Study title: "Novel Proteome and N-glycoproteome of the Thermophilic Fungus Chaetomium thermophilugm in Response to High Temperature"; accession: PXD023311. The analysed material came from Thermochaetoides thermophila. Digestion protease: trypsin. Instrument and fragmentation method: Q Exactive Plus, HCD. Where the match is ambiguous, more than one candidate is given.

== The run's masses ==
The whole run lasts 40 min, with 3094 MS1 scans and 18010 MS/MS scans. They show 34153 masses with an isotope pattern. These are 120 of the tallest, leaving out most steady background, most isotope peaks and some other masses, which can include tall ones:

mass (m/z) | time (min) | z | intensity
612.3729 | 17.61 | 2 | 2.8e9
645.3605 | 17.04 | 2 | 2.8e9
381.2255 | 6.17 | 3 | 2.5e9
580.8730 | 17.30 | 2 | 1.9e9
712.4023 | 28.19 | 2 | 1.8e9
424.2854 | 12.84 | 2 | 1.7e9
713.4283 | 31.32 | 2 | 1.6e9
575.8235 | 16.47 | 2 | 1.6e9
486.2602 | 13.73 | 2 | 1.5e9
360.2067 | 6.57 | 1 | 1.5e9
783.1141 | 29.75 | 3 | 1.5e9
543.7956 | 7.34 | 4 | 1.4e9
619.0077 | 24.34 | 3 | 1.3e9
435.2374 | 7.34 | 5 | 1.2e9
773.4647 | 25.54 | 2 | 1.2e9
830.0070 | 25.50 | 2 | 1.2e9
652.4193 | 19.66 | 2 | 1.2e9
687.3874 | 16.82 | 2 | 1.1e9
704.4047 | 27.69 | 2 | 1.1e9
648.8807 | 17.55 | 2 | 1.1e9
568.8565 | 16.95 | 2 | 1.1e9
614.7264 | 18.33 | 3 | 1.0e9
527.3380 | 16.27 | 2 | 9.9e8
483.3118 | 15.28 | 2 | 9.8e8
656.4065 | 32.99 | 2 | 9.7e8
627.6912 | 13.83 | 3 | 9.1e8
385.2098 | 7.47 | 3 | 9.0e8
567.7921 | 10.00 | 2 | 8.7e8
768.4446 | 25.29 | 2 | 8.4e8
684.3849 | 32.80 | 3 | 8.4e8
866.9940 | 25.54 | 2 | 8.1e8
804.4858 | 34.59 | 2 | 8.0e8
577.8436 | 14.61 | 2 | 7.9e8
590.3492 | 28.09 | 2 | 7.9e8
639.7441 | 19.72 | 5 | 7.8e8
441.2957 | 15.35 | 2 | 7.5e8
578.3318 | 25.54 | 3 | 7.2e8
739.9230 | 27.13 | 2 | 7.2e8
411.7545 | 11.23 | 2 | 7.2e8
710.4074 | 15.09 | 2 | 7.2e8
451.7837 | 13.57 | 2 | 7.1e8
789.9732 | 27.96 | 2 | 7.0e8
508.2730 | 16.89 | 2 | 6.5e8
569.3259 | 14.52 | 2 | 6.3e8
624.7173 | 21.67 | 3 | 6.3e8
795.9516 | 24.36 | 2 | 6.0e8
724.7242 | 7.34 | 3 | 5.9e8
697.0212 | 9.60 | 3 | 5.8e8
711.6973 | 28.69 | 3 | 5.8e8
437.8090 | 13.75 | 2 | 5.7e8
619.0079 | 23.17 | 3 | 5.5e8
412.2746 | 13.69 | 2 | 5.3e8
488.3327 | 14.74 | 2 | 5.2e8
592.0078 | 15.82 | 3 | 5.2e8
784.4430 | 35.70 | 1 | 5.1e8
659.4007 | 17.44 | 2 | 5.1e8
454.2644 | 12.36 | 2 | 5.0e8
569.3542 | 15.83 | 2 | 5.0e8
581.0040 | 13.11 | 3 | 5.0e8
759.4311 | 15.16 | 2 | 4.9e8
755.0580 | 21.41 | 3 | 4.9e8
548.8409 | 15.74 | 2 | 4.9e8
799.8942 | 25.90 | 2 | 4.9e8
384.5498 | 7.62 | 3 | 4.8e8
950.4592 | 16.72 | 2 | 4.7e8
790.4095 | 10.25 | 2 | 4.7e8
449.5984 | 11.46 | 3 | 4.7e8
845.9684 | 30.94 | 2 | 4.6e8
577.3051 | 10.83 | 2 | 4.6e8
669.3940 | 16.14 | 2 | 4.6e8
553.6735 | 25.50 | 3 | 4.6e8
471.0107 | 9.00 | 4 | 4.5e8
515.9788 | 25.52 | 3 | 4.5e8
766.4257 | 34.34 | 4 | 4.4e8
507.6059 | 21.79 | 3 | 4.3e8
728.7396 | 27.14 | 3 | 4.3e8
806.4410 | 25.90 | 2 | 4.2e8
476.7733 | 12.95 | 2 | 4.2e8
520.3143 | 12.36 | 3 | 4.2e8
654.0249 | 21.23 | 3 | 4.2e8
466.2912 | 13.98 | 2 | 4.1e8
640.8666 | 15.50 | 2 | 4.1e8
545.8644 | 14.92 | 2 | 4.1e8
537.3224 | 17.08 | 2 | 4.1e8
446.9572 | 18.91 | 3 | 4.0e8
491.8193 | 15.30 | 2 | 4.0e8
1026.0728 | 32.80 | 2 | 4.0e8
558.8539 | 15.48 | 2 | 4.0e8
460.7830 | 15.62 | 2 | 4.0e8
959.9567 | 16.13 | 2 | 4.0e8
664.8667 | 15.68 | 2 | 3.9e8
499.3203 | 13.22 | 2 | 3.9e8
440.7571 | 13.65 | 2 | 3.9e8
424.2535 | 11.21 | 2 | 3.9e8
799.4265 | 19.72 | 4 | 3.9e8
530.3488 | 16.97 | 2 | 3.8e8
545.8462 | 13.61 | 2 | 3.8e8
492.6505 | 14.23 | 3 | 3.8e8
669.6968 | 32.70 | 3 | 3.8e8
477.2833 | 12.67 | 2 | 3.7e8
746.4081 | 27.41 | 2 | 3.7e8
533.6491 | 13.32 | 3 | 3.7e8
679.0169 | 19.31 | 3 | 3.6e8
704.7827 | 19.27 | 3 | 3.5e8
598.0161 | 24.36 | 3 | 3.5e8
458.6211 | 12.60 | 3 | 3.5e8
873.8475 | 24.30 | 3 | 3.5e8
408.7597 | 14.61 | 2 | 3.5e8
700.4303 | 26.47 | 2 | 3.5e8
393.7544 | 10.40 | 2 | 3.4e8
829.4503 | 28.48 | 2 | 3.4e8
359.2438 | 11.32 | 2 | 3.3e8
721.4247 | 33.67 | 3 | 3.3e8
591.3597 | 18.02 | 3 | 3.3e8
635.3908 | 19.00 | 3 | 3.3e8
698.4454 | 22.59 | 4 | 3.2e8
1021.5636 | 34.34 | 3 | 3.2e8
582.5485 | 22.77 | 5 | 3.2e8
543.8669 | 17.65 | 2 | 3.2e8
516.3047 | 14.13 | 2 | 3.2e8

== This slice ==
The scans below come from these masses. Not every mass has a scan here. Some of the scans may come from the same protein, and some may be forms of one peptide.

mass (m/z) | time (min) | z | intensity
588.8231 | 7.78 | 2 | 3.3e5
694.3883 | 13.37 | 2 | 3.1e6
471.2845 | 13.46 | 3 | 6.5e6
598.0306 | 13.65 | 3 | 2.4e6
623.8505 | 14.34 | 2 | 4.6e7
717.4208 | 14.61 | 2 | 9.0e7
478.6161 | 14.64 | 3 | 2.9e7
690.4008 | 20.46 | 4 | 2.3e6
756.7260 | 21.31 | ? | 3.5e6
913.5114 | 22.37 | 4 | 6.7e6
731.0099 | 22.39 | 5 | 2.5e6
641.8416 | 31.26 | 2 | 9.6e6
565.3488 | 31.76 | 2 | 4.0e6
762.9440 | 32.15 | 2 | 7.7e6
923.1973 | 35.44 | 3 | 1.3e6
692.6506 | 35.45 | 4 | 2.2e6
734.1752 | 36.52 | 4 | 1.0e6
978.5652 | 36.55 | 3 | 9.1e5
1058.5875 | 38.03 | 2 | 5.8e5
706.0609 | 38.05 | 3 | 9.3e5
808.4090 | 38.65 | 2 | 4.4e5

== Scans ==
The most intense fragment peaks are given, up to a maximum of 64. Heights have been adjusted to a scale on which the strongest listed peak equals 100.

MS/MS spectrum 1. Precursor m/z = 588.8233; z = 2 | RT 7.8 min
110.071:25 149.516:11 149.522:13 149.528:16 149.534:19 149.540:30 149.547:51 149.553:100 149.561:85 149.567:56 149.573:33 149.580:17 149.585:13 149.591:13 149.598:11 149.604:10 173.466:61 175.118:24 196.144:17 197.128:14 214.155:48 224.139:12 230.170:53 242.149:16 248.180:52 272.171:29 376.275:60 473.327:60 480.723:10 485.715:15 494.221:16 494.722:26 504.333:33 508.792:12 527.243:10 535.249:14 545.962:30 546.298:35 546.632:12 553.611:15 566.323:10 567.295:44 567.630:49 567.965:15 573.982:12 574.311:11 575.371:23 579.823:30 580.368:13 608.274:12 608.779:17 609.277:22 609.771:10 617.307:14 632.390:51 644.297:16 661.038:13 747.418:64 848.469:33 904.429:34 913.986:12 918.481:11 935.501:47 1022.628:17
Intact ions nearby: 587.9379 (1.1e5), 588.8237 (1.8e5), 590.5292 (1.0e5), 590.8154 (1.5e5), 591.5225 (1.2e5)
Sequences that fit: no reliable match

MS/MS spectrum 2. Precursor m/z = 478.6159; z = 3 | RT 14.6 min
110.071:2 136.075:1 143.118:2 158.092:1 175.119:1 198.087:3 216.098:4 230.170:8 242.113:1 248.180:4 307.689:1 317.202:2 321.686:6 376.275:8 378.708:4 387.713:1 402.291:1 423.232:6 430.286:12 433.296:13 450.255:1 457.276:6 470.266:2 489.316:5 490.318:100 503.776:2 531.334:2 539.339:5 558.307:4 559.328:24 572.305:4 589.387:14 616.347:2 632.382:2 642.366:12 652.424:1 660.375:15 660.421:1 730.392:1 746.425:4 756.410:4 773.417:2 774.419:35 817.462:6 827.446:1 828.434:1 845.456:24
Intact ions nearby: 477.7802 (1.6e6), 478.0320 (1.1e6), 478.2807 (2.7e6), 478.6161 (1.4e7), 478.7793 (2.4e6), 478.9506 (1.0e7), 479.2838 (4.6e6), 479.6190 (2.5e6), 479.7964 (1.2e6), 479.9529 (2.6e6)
Sequences that fit:
1. [TMT6plex]-SLETNAVGGK[TMT6plex] [firm]
Source protein: Putative farnesyl pyrophosphate protein (CTHT_0028580, G0S7R8, Chaetomium thermophilum)
Fragment ions: 376.275 (y1) | 433.296 (y2) | 490.318 (y3) | 589.387 (y4) | 660.421 (y5) | 317.202 (b1) | 430.286 (b2) | 559.328 (b3) | 660.375 (b4) | 774.419 (b5) | 845.456 (b6) | 642.366 (b4-H2O) | 756.410 (b5-H2O) | 827.446 (b6-H2O) | 828.434 (b6-NH3) | 402.291 (a2) | 531.334 (a3) | 632.382 (a4) | 746.425 (a5) | 817.462 (a6) | 198.087 (internal TN-H2O) | 216.098 (internal TN) | 230.170 (tag ion)

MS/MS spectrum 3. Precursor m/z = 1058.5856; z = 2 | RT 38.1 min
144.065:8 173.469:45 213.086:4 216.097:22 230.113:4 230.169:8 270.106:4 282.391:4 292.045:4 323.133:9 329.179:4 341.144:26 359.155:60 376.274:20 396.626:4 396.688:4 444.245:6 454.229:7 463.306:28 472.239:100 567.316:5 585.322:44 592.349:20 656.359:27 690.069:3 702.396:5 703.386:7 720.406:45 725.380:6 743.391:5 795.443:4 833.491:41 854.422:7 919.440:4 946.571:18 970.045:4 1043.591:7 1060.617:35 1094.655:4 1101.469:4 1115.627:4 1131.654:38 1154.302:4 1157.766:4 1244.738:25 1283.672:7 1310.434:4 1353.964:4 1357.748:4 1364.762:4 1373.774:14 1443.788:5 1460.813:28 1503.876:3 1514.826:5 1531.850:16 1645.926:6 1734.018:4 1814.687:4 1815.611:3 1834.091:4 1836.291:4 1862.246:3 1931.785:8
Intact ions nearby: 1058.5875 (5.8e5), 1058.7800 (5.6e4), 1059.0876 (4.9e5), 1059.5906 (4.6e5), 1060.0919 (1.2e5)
Sequences that fit:
1. [Acetyl]-TSQLLASELANLIQESK[TMT6plex] [firm]
Source protein: Endosomal peripheral membrane protein (CTHT_0041720, G0SAB9, Chaetomium thermophilum)
Fragment ions: 376.274 (y1) | 463.306 (y2) | 592.349 (y3) | 720.406 (y4) | 833.491 (y5) | 946.571 (y6) | 1060.617 (y7) | 1131.654 (y8) | 1244.738 (y9) | 1373.774 (y10) | 1460.813 (y11) | 1531.850 (y12) | 144.065 (b1) | 359.155 (b3) | 472.239 (b4) | 585.322 (b5) | 656.359 (b6) | 743.391 (b7) | 1283.672 (b12) | 702.396 (y4-H2O) | 703.386 (y4-NH3) | 1043.591 (y7-NH3) | 1443.788 (y11-NH3) | 1514.826 (y12-NH3) | 213.086 (b2-H2O) | 341.144 (b3-H2O) | 454.229 (b4-H2O) | 567.316 (b5-H2O) | 725.380 (b7-H2O) | 854.422 (b8-H2O) | 444.245 (a4) | 216.097 (internal SQ) | 329.179 (internal SQL) | 230.169 (tag ion)

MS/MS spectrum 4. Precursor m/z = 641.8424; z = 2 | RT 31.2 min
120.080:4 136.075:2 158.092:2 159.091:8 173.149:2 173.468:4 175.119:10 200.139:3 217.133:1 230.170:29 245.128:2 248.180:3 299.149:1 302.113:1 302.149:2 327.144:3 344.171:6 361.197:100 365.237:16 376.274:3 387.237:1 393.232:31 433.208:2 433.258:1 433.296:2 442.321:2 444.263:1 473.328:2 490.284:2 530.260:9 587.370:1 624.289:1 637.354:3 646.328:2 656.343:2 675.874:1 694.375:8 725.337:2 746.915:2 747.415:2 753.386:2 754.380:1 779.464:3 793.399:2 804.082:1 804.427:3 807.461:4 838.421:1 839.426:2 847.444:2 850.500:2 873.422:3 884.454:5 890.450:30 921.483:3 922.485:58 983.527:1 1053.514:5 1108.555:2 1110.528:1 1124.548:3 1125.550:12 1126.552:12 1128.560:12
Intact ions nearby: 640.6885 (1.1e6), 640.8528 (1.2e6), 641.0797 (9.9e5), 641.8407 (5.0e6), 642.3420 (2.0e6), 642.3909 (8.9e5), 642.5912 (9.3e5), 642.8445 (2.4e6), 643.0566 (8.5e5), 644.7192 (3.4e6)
Sequences that fit:
1. [TMT6plex]-YPFGLDWR [firm]
Source protein: V-type proton ATPase subunit a (CTHT_0006730, G0RYH7, Chaetomium thermophilum)
Fragment ions: 175.119 (y1) | 361.197 (y2) | 646.328 (y5) | 793.399 (y6) | 890.450 (y7) | 393.232 (b1) | 490.284 (b2) | 637.354 (b3) | 694.375 (b4) | 807.461 (b5) | 922.485 (b6) | 1108.555 (b7) | 158.092 (y1-NH3) | 344.171 (y2-NH3) | 873.422 (y7-NH3) | 365.237 (a1) | 779.464 (a5) | 217.133 (internal PF-CO) | 245.128 (internal PF) | 302.113 (internal DW) | 302.149 (internal PFG) | 433.208 (internal FGLD) | 530.260 (internal PFGLD) | 120.080 (Imm-F) | 136.075 (Imm-Y) | 159.091 (Imm-W) | 230.170 (tag ion)

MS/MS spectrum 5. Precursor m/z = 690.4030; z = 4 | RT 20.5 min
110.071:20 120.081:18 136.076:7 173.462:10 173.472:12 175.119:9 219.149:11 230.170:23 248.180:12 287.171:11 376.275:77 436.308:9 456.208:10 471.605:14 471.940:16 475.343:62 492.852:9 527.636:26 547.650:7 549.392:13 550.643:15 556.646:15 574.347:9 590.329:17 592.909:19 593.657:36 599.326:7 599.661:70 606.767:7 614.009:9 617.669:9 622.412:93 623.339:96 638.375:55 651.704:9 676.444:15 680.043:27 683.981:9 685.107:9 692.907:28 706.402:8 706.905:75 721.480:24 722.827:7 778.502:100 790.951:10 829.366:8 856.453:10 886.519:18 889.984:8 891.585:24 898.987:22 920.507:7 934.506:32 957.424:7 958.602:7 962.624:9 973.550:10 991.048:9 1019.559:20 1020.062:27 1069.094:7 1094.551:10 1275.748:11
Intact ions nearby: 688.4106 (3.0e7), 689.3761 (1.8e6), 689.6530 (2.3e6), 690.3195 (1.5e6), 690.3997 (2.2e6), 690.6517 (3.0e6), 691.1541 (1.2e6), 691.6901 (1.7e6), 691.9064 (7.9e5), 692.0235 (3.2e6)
Sequences that fit:
1. [TMT6plex]-AK[TMT6plex]PQYTQHPASEAIGVFVK[TMT6plex] [firm]
Source protein: Nucleoporin POM33 (POM33, G0S6T0, Chaetomium thermophilum)
Fragment ions: 376.275 (y1) | 475.343 (y2) | 622.412 (y3) | 721.480 (y4) | 778.502 (y5) | 891.585 (y6) | 962.624 (y7) | 574.347 (b6 2+) | 1275.748 (b7) | 638.375 (b7 2+) | 706.905 (b8 2+) | 471.605 (b8 3+) | 790.951 (b10 2+) | 527.636 (b10 3+) | 556.646 (b11 3+) | 898.987 (b12 2+) | 599.661 (b12 3+) | 934.506 (b13 2+) | 623.339 (b13 3+) | 991.048 (b14 2+) | 1019.559 (b15 2+) | 680.043 (b15 3+) | 1069.094 (b16 2+) | 889.984 (b12-H2O 2+) | 456.208 (internal PASEA) | 110.071 (Imm-H) | 120.081 (Imm-F) | 136.076 (Imm-Y) | 230.170 (tag ion) | 471.940 (b8 3+ 13C) | 1020.062 (b15 2+ 13C)

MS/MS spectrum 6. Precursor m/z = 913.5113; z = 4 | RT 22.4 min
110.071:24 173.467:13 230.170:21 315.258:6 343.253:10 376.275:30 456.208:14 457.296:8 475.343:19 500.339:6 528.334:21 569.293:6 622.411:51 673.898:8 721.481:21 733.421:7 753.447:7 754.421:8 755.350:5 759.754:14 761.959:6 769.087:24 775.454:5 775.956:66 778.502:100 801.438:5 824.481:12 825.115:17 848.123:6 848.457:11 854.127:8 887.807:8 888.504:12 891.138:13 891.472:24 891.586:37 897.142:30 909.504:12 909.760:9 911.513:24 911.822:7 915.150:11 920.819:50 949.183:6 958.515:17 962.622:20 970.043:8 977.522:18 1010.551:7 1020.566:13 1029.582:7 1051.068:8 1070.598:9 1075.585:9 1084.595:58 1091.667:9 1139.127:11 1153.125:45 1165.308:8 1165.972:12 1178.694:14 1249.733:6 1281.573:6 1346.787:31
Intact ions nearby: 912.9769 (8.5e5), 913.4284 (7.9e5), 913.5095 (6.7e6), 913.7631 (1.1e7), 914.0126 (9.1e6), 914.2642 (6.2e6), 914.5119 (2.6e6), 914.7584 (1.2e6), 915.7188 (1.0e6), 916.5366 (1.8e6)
Against scan 5, this peptide measures about 892.43 Da heavier. Shared peaks include scan 5's y1, y2, y3, y4, y5, y6 and y7. Shifted by that mass, divided by the ion's charge: that scan's b6 2+ to 1020.566 (b16 2+ here), b7 2+ to 1084.595 (b17 2+ here), b8 2+ to 1153.125 (b18 2+ here), b8 3+ to 769.087 (b18 3+ here), b10 3+ to 825.115 (b20 3+ here).
Sequences that fit:
1. [TMT6plex]-INAPAGASPNAK[TMT6plex]PQYTQHPASEAIGVFVK[TMT6plex] [firm]
Source protein: Nucleoporin POM33 (POM33, G0S6T0, Chaetomium thermophilum)
Fragment ions: 376.275 (y1) | 475.343 (y2) | 622.411 (y3) | 721.481 (y4) | 778.502 (y5) | 891.586 (y6) | 962.622 (y7) | 1091.667 (y8) | 1178.694 (y9) | 1249.733 (y10) | 1346.787 (y11) | 673.898 (y11 2+) | 1051.068 (y17 2+) | 343.253 (b1) | 457.296 (b2) | 528.334 (b3) | 753.447 (b6) | 824.481 (b7) | 911.513 (b8) | 775.956 (b12 2+) | 888.504 (b14 2+) | 970.043 (b15 2+) | 1020.566 (b16 2+) | 1084.595 (b17 2+) | 1153.125 (b18 2+) | 769.087 (b18 3+) | 801.438 (b19 3+) | 825.115 (b20 3+) | 854.127 (b21 3+) | 897.142 (b22 3+) | 920.819 (b23 3+) | 958.515 (b24 3+) | 977.522 (b25 3+) | 1010.551 (b26 3+) | 733.421 (y12-H2O 2+) | 1075.585 (b17-H2O 2+) | 315.258 (a1) | 500.339 (a3) | 456.208 (internal PASEA) | 569.293 (internal PASEAI) | 755.350 (internal PQYTQH) | 110.071 (Imm-H) | 230.170 (tag ion)

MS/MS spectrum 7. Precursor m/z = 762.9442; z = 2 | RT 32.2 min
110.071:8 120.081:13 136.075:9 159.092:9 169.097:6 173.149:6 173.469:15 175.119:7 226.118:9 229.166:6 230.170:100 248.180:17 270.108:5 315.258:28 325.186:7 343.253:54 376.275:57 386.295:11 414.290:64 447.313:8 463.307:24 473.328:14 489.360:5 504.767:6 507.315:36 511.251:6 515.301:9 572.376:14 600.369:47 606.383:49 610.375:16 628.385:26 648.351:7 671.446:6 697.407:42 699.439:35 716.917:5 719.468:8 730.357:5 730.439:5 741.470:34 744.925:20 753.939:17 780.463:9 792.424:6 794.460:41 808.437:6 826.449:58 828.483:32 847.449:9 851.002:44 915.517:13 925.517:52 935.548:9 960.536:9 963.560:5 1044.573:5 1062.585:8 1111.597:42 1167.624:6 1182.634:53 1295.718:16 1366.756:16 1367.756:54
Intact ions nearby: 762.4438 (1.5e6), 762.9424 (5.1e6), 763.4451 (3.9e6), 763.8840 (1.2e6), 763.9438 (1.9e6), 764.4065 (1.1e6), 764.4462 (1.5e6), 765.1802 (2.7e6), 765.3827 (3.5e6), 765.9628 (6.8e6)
Sequences that fit:
1. [TMT6plex]-LAWVESFSK[TMT6plex] [firm]
Source protein: V-type proton ATPase subunit a (CTHT_0006730, G0RYH7, Chaetomium thermophilum)
Fragment ions: 376.275 (y1) | 463.307 (y2) | 610.375 (y3) | 697.407 (y4) | 826.449 (y5) | 925.517 (y6) | 1111.597 (y7) | 1182.634 (y8) | 343.253 (b1) | 414.290 (b2) | 600.369 (b3) | 699.439 (b4) | 828.483 (b5) | 915.517 (b6) | 1062.585 (b7) | 808.437 (y5-H2O) | 1044.573 (b7-H2O) | 315.258 (a1) | 386.295 (a2) | 572.376 (a3) | 671.446 (a4) | 753.939 (parent-H2O 2+) | 120.081 (Imm-F) | 159.092 (Imm-W) | 230.170 (tag ion)

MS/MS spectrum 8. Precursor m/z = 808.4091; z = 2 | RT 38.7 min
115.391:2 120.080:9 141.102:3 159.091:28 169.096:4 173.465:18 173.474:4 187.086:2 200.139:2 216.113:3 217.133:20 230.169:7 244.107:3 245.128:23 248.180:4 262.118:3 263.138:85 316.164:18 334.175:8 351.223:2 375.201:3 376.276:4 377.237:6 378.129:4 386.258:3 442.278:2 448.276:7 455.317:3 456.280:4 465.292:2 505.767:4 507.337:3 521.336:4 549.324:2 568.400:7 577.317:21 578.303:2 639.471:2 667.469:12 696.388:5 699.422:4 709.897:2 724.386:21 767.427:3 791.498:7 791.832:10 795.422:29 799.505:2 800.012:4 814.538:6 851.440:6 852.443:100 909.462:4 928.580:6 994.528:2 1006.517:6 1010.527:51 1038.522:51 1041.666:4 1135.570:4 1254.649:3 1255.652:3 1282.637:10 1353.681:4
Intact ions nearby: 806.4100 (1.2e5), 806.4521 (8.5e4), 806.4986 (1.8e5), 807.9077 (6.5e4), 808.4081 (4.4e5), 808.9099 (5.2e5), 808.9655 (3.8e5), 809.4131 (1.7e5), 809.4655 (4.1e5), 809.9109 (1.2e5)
Sequences that fit:
1. [TMT6plex]-FAEFAGWPFAPF [firm]
Source protein: V-type proton ATPase subunit a (CTHT_0006730, G0RYH7, Chaetomium thermophilum)
Fragment ions: 263.138 (y2) | 334.175 (y3) | 377.237 (b1) | 448.276 (b2) | 577.317 (b3) | 724.386 (b4) | 795.422 (b5) | 852.443 (b6) | 1038.522 (b7) | 1135.570 (b8) | 1282.637 (b9) | 1353.681 (b10) | 245.128 (y2-H2O) | 316.164 (y3-H2O) | 549.324 (a3) | 696.388 (a4) | 767.427 (a5) | 1010.527 (a7) | 1254.649 (a9) | 141.102 (internal AP-CO) | 169.096 (internal AP) | 216.113 (internal GW-CO) | 244.107 (internal GW) | 120.080 (Imm-F) | 159.091 (Imm-W) | 230.169 (tag ion) | 1255.652 (a9 13C)

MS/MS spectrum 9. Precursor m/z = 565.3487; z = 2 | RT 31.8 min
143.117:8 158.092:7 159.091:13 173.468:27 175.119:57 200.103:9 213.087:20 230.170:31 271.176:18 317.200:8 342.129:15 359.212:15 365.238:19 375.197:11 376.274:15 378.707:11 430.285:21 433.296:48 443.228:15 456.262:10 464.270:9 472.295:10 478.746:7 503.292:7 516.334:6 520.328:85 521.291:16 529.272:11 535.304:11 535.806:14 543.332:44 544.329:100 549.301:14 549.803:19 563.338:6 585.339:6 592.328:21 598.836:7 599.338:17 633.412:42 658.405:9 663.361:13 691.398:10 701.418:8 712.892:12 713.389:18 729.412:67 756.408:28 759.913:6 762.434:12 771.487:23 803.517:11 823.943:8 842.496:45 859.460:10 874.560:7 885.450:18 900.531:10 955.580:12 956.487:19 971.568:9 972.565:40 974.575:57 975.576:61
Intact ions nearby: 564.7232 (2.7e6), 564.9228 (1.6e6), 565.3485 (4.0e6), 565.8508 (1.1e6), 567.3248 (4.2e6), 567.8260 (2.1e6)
Sequences that fit:
1. [TMT6plex]-ELAWILR [firm]
Source protein: Endosomal peripheral membrane protein (CTHT_0041720, G0SAB9, Chaetomium thermophilum)
Fragment ions: 175.119 (y1) | 658.405 (y5) | 771.487 (y6) | 359.212 (b1) | 472.295 (b2) | 543.332 (b3) | 729.412 (b4) | 842.496 (b5) | 955.580 (b6) | 158.092 (y1-NH3) | 271.176 (y2-NH3) | 701.418 (a4) | 159.091 (Imm-W) | 230.170 (tag ion)

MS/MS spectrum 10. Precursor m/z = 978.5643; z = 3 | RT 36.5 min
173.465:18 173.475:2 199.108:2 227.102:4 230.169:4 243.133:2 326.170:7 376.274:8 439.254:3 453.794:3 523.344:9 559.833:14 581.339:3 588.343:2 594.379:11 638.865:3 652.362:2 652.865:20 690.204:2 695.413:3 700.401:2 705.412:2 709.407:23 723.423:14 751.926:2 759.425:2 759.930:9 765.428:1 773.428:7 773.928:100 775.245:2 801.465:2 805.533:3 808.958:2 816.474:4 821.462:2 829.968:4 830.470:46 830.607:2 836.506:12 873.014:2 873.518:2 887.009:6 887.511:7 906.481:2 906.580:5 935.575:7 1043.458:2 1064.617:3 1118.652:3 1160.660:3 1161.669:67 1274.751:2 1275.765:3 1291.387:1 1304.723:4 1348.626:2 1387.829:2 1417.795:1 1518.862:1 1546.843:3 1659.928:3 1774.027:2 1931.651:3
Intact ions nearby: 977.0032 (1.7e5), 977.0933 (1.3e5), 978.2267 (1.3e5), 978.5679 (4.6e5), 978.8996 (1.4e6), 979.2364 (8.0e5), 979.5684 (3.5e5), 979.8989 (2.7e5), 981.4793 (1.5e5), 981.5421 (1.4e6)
Sequences that fit:
1. [TMT6plex]-K[TMT6plex]AFTPDGELELIPEVIEAFK[TMT6plex] [firm]
Source protein: protein-histidine N-methyltransferase (CTHT_0060940, G0SF63, Chaetomium thermophilum)
Fragment ions: 376.274 (y1) | 523.344 (y2) | 594.379 (y3) | 723.423 (y4) | 836.506 (y5) | 935.575 (y6) | 1064.617 (y7) | 1161.669 (y8) | 581.339 (y8 2+) | 1274.751 (y9) | 1387.829 (y10) | 805.533 (b3) | 906.580 (b4) | 453.794 (b4 2+) | 1118.652 (b6) | 559.833 (b6 2+) | 588.343 (b7 2+) | 1304.723 (b8) | 652.865 (b8 2+) | 1417.795 (b9) | 709.407 (b9 2+) | 1546.843 (b10) | 773.928 (b10 2+) | 1659.928 (b11) | 830.470 (b11 2+) | 887.009 (b12 2+) | 705.412 (y4-H2O) | 700.401 (b9-H2O 2+) | 821.462 (b11-H2O 2+) | 1518.862 (a10) | 199.108 (internal TP) | 227.102 (internal PE) | 243.133 (internal EL) | 326.170 (internal PEV) | 439.254 (internal IPEV) | 230.169 (tag ion) | 887.511 (b12 2+ 13C) | 1275.765 (y9 13C)

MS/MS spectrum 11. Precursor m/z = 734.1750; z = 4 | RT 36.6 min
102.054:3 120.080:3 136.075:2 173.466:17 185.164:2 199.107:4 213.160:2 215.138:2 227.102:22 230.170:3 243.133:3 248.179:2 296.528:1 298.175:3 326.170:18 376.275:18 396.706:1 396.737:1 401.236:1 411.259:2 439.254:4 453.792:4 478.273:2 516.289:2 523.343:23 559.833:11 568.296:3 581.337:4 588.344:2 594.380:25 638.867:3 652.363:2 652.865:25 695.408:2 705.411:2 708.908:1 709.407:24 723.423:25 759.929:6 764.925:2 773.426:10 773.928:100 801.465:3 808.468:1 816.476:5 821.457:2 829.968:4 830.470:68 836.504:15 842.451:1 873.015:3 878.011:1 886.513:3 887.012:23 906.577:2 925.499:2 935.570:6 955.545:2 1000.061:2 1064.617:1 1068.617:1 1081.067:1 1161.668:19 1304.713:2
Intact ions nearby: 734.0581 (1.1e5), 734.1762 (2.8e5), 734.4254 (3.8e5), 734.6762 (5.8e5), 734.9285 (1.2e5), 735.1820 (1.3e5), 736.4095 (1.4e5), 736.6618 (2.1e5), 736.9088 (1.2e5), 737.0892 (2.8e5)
Same neutral mass as scan 10, in a different charge state and at about the same time. Shared peaks include scan 10's y2, y3, y4, y5, y6, y7, y8 and y8 2+.
Sequences that fit:
1. [TMT6plex]-K[TMT6plex]AFTPDGELELIPEVIEAFK[TMT6plex] [firm]
Source protein: protein-histidine N-methyltransferase (CTHT_0060940, G0SF63, Chaetomium thermophilum)
Fragment ions: 376.275 (y1) | 523.343 (y2) | 594.380 (y3) | 723.423 (y4) | 836.504 (y5) | 935.570 (y6) | 1064.617 (y7) | 1161.668 (y8) | 581.337 (y8 2+) | 906.577 (b4) | 453.792 (b4 2+) | 559.833 (b6 2+) | 588.344 (b7 2+) | 1304.713 (b8) | 652.865 (b8 2+) | 709.407 (b9 2+) | 773.928 (b10 2+) | 830.470 (b11 2+) | 887.012 (b12 2+) | 1000.061 (b14 2+) | 705.411 (y4-H2O) | 764.925 (b10-H2O 2+) | 821.457 (b11-H2O 2+) | 878.011 (b12-H2O 2+) | 185.164 (internal VI-CO) | 199.107 (internal TP) | 213.160 (internal VI) | 215.138 (internal EL-CO) | 227.102 (internal PE) | 243.133 (internal EL) | 326.170 (internal PEV) | 439.254 (internal IPEV) | 568.296 (internal PEVIE) | 102.054 (Imm-E) | 120.080 (Imm-F) | 230.170 (tag ion)

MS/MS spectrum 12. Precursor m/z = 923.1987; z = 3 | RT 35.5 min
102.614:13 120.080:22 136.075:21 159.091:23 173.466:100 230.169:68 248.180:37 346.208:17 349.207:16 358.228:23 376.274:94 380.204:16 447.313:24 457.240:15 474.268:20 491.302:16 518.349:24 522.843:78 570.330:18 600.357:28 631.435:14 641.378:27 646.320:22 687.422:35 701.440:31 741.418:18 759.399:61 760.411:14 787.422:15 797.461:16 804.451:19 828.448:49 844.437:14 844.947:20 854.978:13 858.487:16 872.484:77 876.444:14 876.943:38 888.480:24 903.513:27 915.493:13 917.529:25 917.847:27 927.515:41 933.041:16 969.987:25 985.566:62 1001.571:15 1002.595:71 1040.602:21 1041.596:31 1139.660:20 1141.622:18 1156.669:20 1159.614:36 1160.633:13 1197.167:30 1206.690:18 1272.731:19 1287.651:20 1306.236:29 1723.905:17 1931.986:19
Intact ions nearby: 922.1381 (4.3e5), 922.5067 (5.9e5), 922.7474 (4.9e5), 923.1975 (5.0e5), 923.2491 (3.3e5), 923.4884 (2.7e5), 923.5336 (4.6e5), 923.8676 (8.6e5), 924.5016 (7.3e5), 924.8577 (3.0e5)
Sequences that fit:
1. [TMT6plex]-QVAEFVSLAFSSLDK[TMT6plex]PVDK[TMT6plex] [good]
Source protein: Endosomal peripheral membrane protein (CTHT_0041720, G0SAB9, Chaetomium thermophilum)
Fragment ions: 376.274 (y1) | 491.302 (y2) | 687.422 (y4) | 522.843 (y5 2+) | 797.461 (y10 2+) | 933.041 (y13 2+) | 358.228 (b1) | 804.451 (b5) | 903.513 (b6) | 1723.905 (b14) | 1197.167 (y18-NH3 2+) | 787.422 (b5-NH3) | 917.529 (parent-NH3 3+) | 120.080 (Imm-F) | 230.169 (tag ion)

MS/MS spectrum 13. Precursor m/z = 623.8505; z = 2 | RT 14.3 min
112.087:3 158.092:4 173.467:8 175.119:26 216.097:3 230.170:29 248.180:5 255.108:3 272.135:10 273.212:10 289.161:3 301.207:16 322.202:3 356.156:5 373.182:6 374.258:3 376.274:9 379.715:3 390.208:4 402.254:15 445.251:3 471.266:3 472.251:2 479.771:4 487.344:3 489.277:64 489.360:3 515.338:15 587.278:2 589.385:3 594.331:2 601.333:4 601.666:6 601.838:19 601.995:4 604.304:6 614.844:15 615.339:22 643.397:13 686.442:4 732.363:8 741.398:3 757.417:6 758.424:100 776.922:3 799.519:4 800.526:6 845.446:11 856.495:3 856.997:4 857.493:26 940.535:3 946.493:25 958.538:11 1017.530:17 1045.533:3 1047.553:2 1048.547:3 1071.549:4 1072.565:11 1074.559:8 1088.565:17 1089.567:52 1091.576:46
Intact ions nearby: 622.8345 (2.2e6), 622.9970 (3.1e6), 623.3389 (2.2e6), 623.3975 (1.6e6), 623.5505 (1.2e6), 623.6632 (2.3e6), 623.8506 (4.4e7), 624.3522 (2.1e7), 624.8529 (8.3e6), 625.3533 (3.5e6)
Sequences that fit:
1. [TMT6plex]-ATLQDVTNR [firm]
Source protein: V-type proton ATPase subunit a (CTHT_0006730, G0RYH7, Chaetomium thermophilum)
Fragment ions: 175.119 (y1) | 289.161 (y2) | 390.208 (y3) | 489.277 (y4) | 604.304 (y5) | 732.363 (y6) | 845.446 (y7) | 946.493 (y8) | 301.207 (b1) | 402.254 (b2) | 515.338 (b3) | 643.397 (b4) | 758.424 (b5) | 857.493 (b6) | 958.538 (b7) | 158.092 (y1-NH3) | 272.135 (y2-NH3) | 373.182 (y3-NH3) | 471.266 (y4-H2O) | 472.251 (y4-NH3) | 587.278 (y5-NH3) | 741.398 (b5-NH3) | 940.535 (b7-H2O) | 273.212 (a1) | 374.258 (a2) | 487.344 (a3) | 614.844 (parent-H2O 2+) | 615.339 (parent-NH3 2+) | 216.097 (internal TN) | 112.087 (Imm-R-NH3) | 230.170 (tag ion)

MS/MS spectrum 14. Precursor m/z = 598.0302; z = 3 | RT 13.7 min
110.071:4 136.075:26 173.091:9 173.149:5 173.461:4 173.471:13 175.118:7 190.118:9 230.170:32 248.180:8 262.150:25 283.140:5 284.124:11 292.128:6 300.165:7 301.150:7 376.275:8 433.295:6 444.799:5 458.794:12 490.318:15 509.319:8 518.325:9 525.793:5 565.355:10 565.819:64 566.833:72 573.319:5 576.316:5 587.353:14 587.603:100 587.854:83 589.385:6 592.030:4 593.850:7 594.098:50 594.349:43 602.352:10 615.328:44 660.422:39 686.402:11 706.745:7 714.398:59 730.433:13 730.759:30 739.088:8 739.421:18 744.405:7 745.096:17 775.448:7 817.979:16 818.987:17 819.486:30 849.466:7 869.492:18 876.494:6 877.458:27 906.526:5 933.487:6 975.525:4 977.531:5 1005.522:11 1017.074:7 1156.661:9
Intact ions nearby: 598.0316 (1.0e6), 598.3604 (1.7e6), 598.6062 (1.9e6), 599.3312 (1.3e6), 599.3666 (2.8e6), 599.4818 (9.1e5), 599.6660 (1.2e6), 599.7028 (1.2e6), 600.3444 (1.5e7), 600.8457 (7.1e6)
Against scan 2, the neutral mass is about 358.24 Da heavier. The peaks in common include scan 2's y1, y2, y3, y4 and y5.
Sequences that fit:
1. [TMT6plex]-K[TMT6plex]SLETN[Deamidated]AVGGK[TMT6plex] [firm]
Source protein: Putative farnesyl pyrophosphate protein (CTHT_0028580, G0S7R8, Chaetomium thermophilum)
Fragment ions: 376.275 (y1) | 433.295 (y2) | 490.318 (y3) | 589.385 (y4) | 660.422 (y5) | 775.448 (y6) | 876.494 (y7) | 458.794 (b4 2+) | 509.319 (b5 2+) | 566.833 (b6 2+) | 602.352 (b7 2+) | 592.030 (parent-H2O 3+) | 230.170 (tag ion)

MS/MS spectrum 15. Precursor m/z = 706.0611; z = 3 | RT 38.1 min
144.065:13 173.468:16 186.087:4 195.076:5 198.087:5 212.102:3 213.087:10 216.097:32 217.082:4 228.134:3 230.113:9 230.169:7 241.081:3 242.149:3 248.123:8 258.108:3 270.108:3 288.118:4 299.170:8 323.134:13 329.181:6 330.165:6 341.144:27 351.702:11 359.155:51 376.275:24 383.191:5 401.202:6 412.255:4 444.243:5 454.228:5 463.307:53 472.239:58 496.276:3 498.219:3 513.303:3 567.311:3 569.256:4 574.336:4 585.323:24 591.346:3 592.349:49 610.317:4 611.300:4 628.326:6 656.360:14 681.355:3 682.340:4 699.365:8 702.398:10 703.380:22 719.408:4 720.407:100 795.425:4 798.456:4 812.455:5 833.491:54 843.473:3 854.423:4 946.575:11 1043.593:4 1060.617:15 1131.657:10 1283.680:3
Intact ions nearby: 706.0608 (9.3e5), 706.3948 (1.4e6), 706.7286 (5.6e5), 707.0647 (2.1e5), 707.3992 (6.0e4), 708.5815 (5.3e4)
Same neutral mass as scan 3, at another charge and at about the same time. The peaks in common include scan 3's y1, y2, y3, y4, y5, y6, y7 and y8.
Sequences that fit:
1. [Acetyl]-TSQLLASELANLIQESK[TMT6plex] [firm]
Source protein: Endosomal peripheral membrane protein (CTHT_0041720, G0SAB9, Chaetomium thermophilum)
Fragment ions: 376.275 (y1) | 463.307 (y2) | 592.349 (y3) | 720.407 (y4) | 833.491 (y5) | 946.575 (y6) | 1060.617 (y7) | 1131.657 (y8) | 144.065 (b1) | 359.155 (b3) | 472.239 (b4) | 585.323 (b5) | 656.360 (b6) | 1283.680 (b12) | 574.336 (y3-H2O) | 702.398 (y4-H2O) | 703.380 (y4-NH3) | 351.702 (y4-H2O 2+) | 1043.593 (y7-NH3) | 213.087 (b2-H2O) | 341.144 (b3-H2O) | 454.228 (b4-H2O) | 567.311 (b5-H2O) | 854.423 (b8-H2O) | 444.243 (a4) | 186.087 (internal AN) | 198.087 (internal SQ-H2O) | 216.097 (internal SQ) | 217.082 (internal SE) | 228.134 (internal NL) | 230.113 (internal QE-CO) | 242.149 (internal QL) | 258.108 (internal QE) | 270.108 (internal ASE-H2O) | 288.118 (internal ASE) | 299.170 (internal LAN) | 329.181 (internal SQL) | 330.165 (internal SEL) | 401.202 (internal LASE) | 412.255 (internal LANL) | 230.169 (tag ion)

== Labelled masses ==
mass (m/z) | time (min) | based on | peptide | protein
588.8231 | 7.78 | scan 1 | unknown | -
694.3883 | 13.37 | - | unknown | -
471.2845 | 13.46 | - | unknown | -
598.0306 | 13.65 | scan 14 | [TMT6plex]-K[TMT6plex]SLETN[Deamidated]AVGGK[TMT6plex] | Putative farnesyl pyrophosphate protein (G0S7R8)
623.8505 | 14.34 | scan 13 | [TMT6plex]-ATLQDVTNR | V-type proton ATPase subunit a (G0RYH7)
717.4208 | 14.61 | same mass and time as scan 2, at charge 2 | [TMT6plex]-SLETNAVGGK[TMT6plex] | Putative farnesyl pyrophosphate protein (G0S7R8)
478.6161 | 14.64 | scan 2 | [TMT6plex]-SLETNAVGGK[TMT6plex] | Putative farnesyl pyrophosphate protein (G0S7R8)
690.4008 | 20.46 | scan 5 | [TMT6plex]-AK[TMT6plex]PQYTQHPASEAIGVFVK[TMT6plex] | POM33
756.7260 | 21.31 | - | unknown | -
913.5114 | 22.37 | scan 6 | [TMT6plex]-INAPAGASPNAK[TMT6plex]PQYTQHPASEAIGVFVK[TMT6plex] | POM33
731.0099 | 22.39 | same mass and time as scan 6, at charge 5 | [TMT6plex]-INAPAGASPNAK[TMT6plex]PQYTQHPASEAIGVFVK[TMT6plex] | POM33
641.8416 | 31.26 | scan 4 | [TMT6plex]-YPFGLDWR | V-type proton ATPase subunit a (G0RYH7)
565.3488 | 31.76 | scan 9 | [TMT6plex]-ELAWILR | Endosomal peripheral membrane protein (G0SAB9)
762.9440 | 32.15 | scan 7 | [TMT6plex]-LAWVESFSK[TMT6plex] | V-type proton ATPase subunit a (G0RYH7)
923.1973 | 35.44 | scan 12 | [TMT6plex]-QVAEFVSLAFSSLDK[TMT6plex]PVDK[TMT6plex] | Endosomal peripheral membrane protein (G0SAB9)
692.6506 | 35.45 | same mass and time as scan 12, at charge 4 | [TMT6plex]-QVAEFVSLAFSSLDK[TMT6plex]PVDK[TMT6plex] | Endosomal peripheral membrane protein (G0SAB9)
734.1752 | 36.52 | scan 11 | [TMT6plex]-K[TMT6plex]AFTPDGELELIPEVIEAFK[TMT6plex] | protein-histidine N-methyltransferase (G0SF63)
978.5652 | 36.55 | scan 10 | [TMT6plex]-K[TMT6plex]AFTPDGELELIPEVIEAFK[TMT6plex] | protein-histidine N-methyltransferase (G0SF63)
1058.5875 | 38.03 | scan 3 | [Acetyl]-TSQLLASELANLIQESK[TMT6plex] | Endosomal peripheral membrane protein (G0SAB9)
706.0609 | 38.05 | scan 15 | [Acetyl]-TSQLLASELANLIQESK[TMT6plex] | Endosomal peripheral membrane protein (G0SAB9)
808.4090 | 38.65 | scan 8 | [TMT6plex]-FAEFAGWPFAPF | V-type proton ATPase subunit a (G0RYH7)

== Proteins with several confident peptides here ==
- Scans 2 and 14: 2 peptides of Putative farnesyl pyrophosphate protein (CTHT_0028580, G0S7R8, Chaetomium thermophilum). These scans cover residues 40-50 of its 347 residues.
- Scans 3, 9, 12 and 15: 3 peptides of Endosomal peripheral membrane protein (CTHT_0041720, G0SAB9, Chaetomium thermophilum). These scans cover residues 2-18, 1250-1268 and 1568-1574 of its 1655 residues.
- Scans 4, 7, 8 and 13: 4 peptides of V-type proton ATPase subunit a (CTHT_0006730, G0RYH7, Chaetomium thermophilum). These scans cover residues 359-367, 527-534 and 841-861 of its 878 residues.
- Scans 5 and 6: 2 peptides of Nucleoporin POM33 (POM33, G0S6T0, Chaetomium thermophilum). These scans cover residues 148-176 of its 287 residues.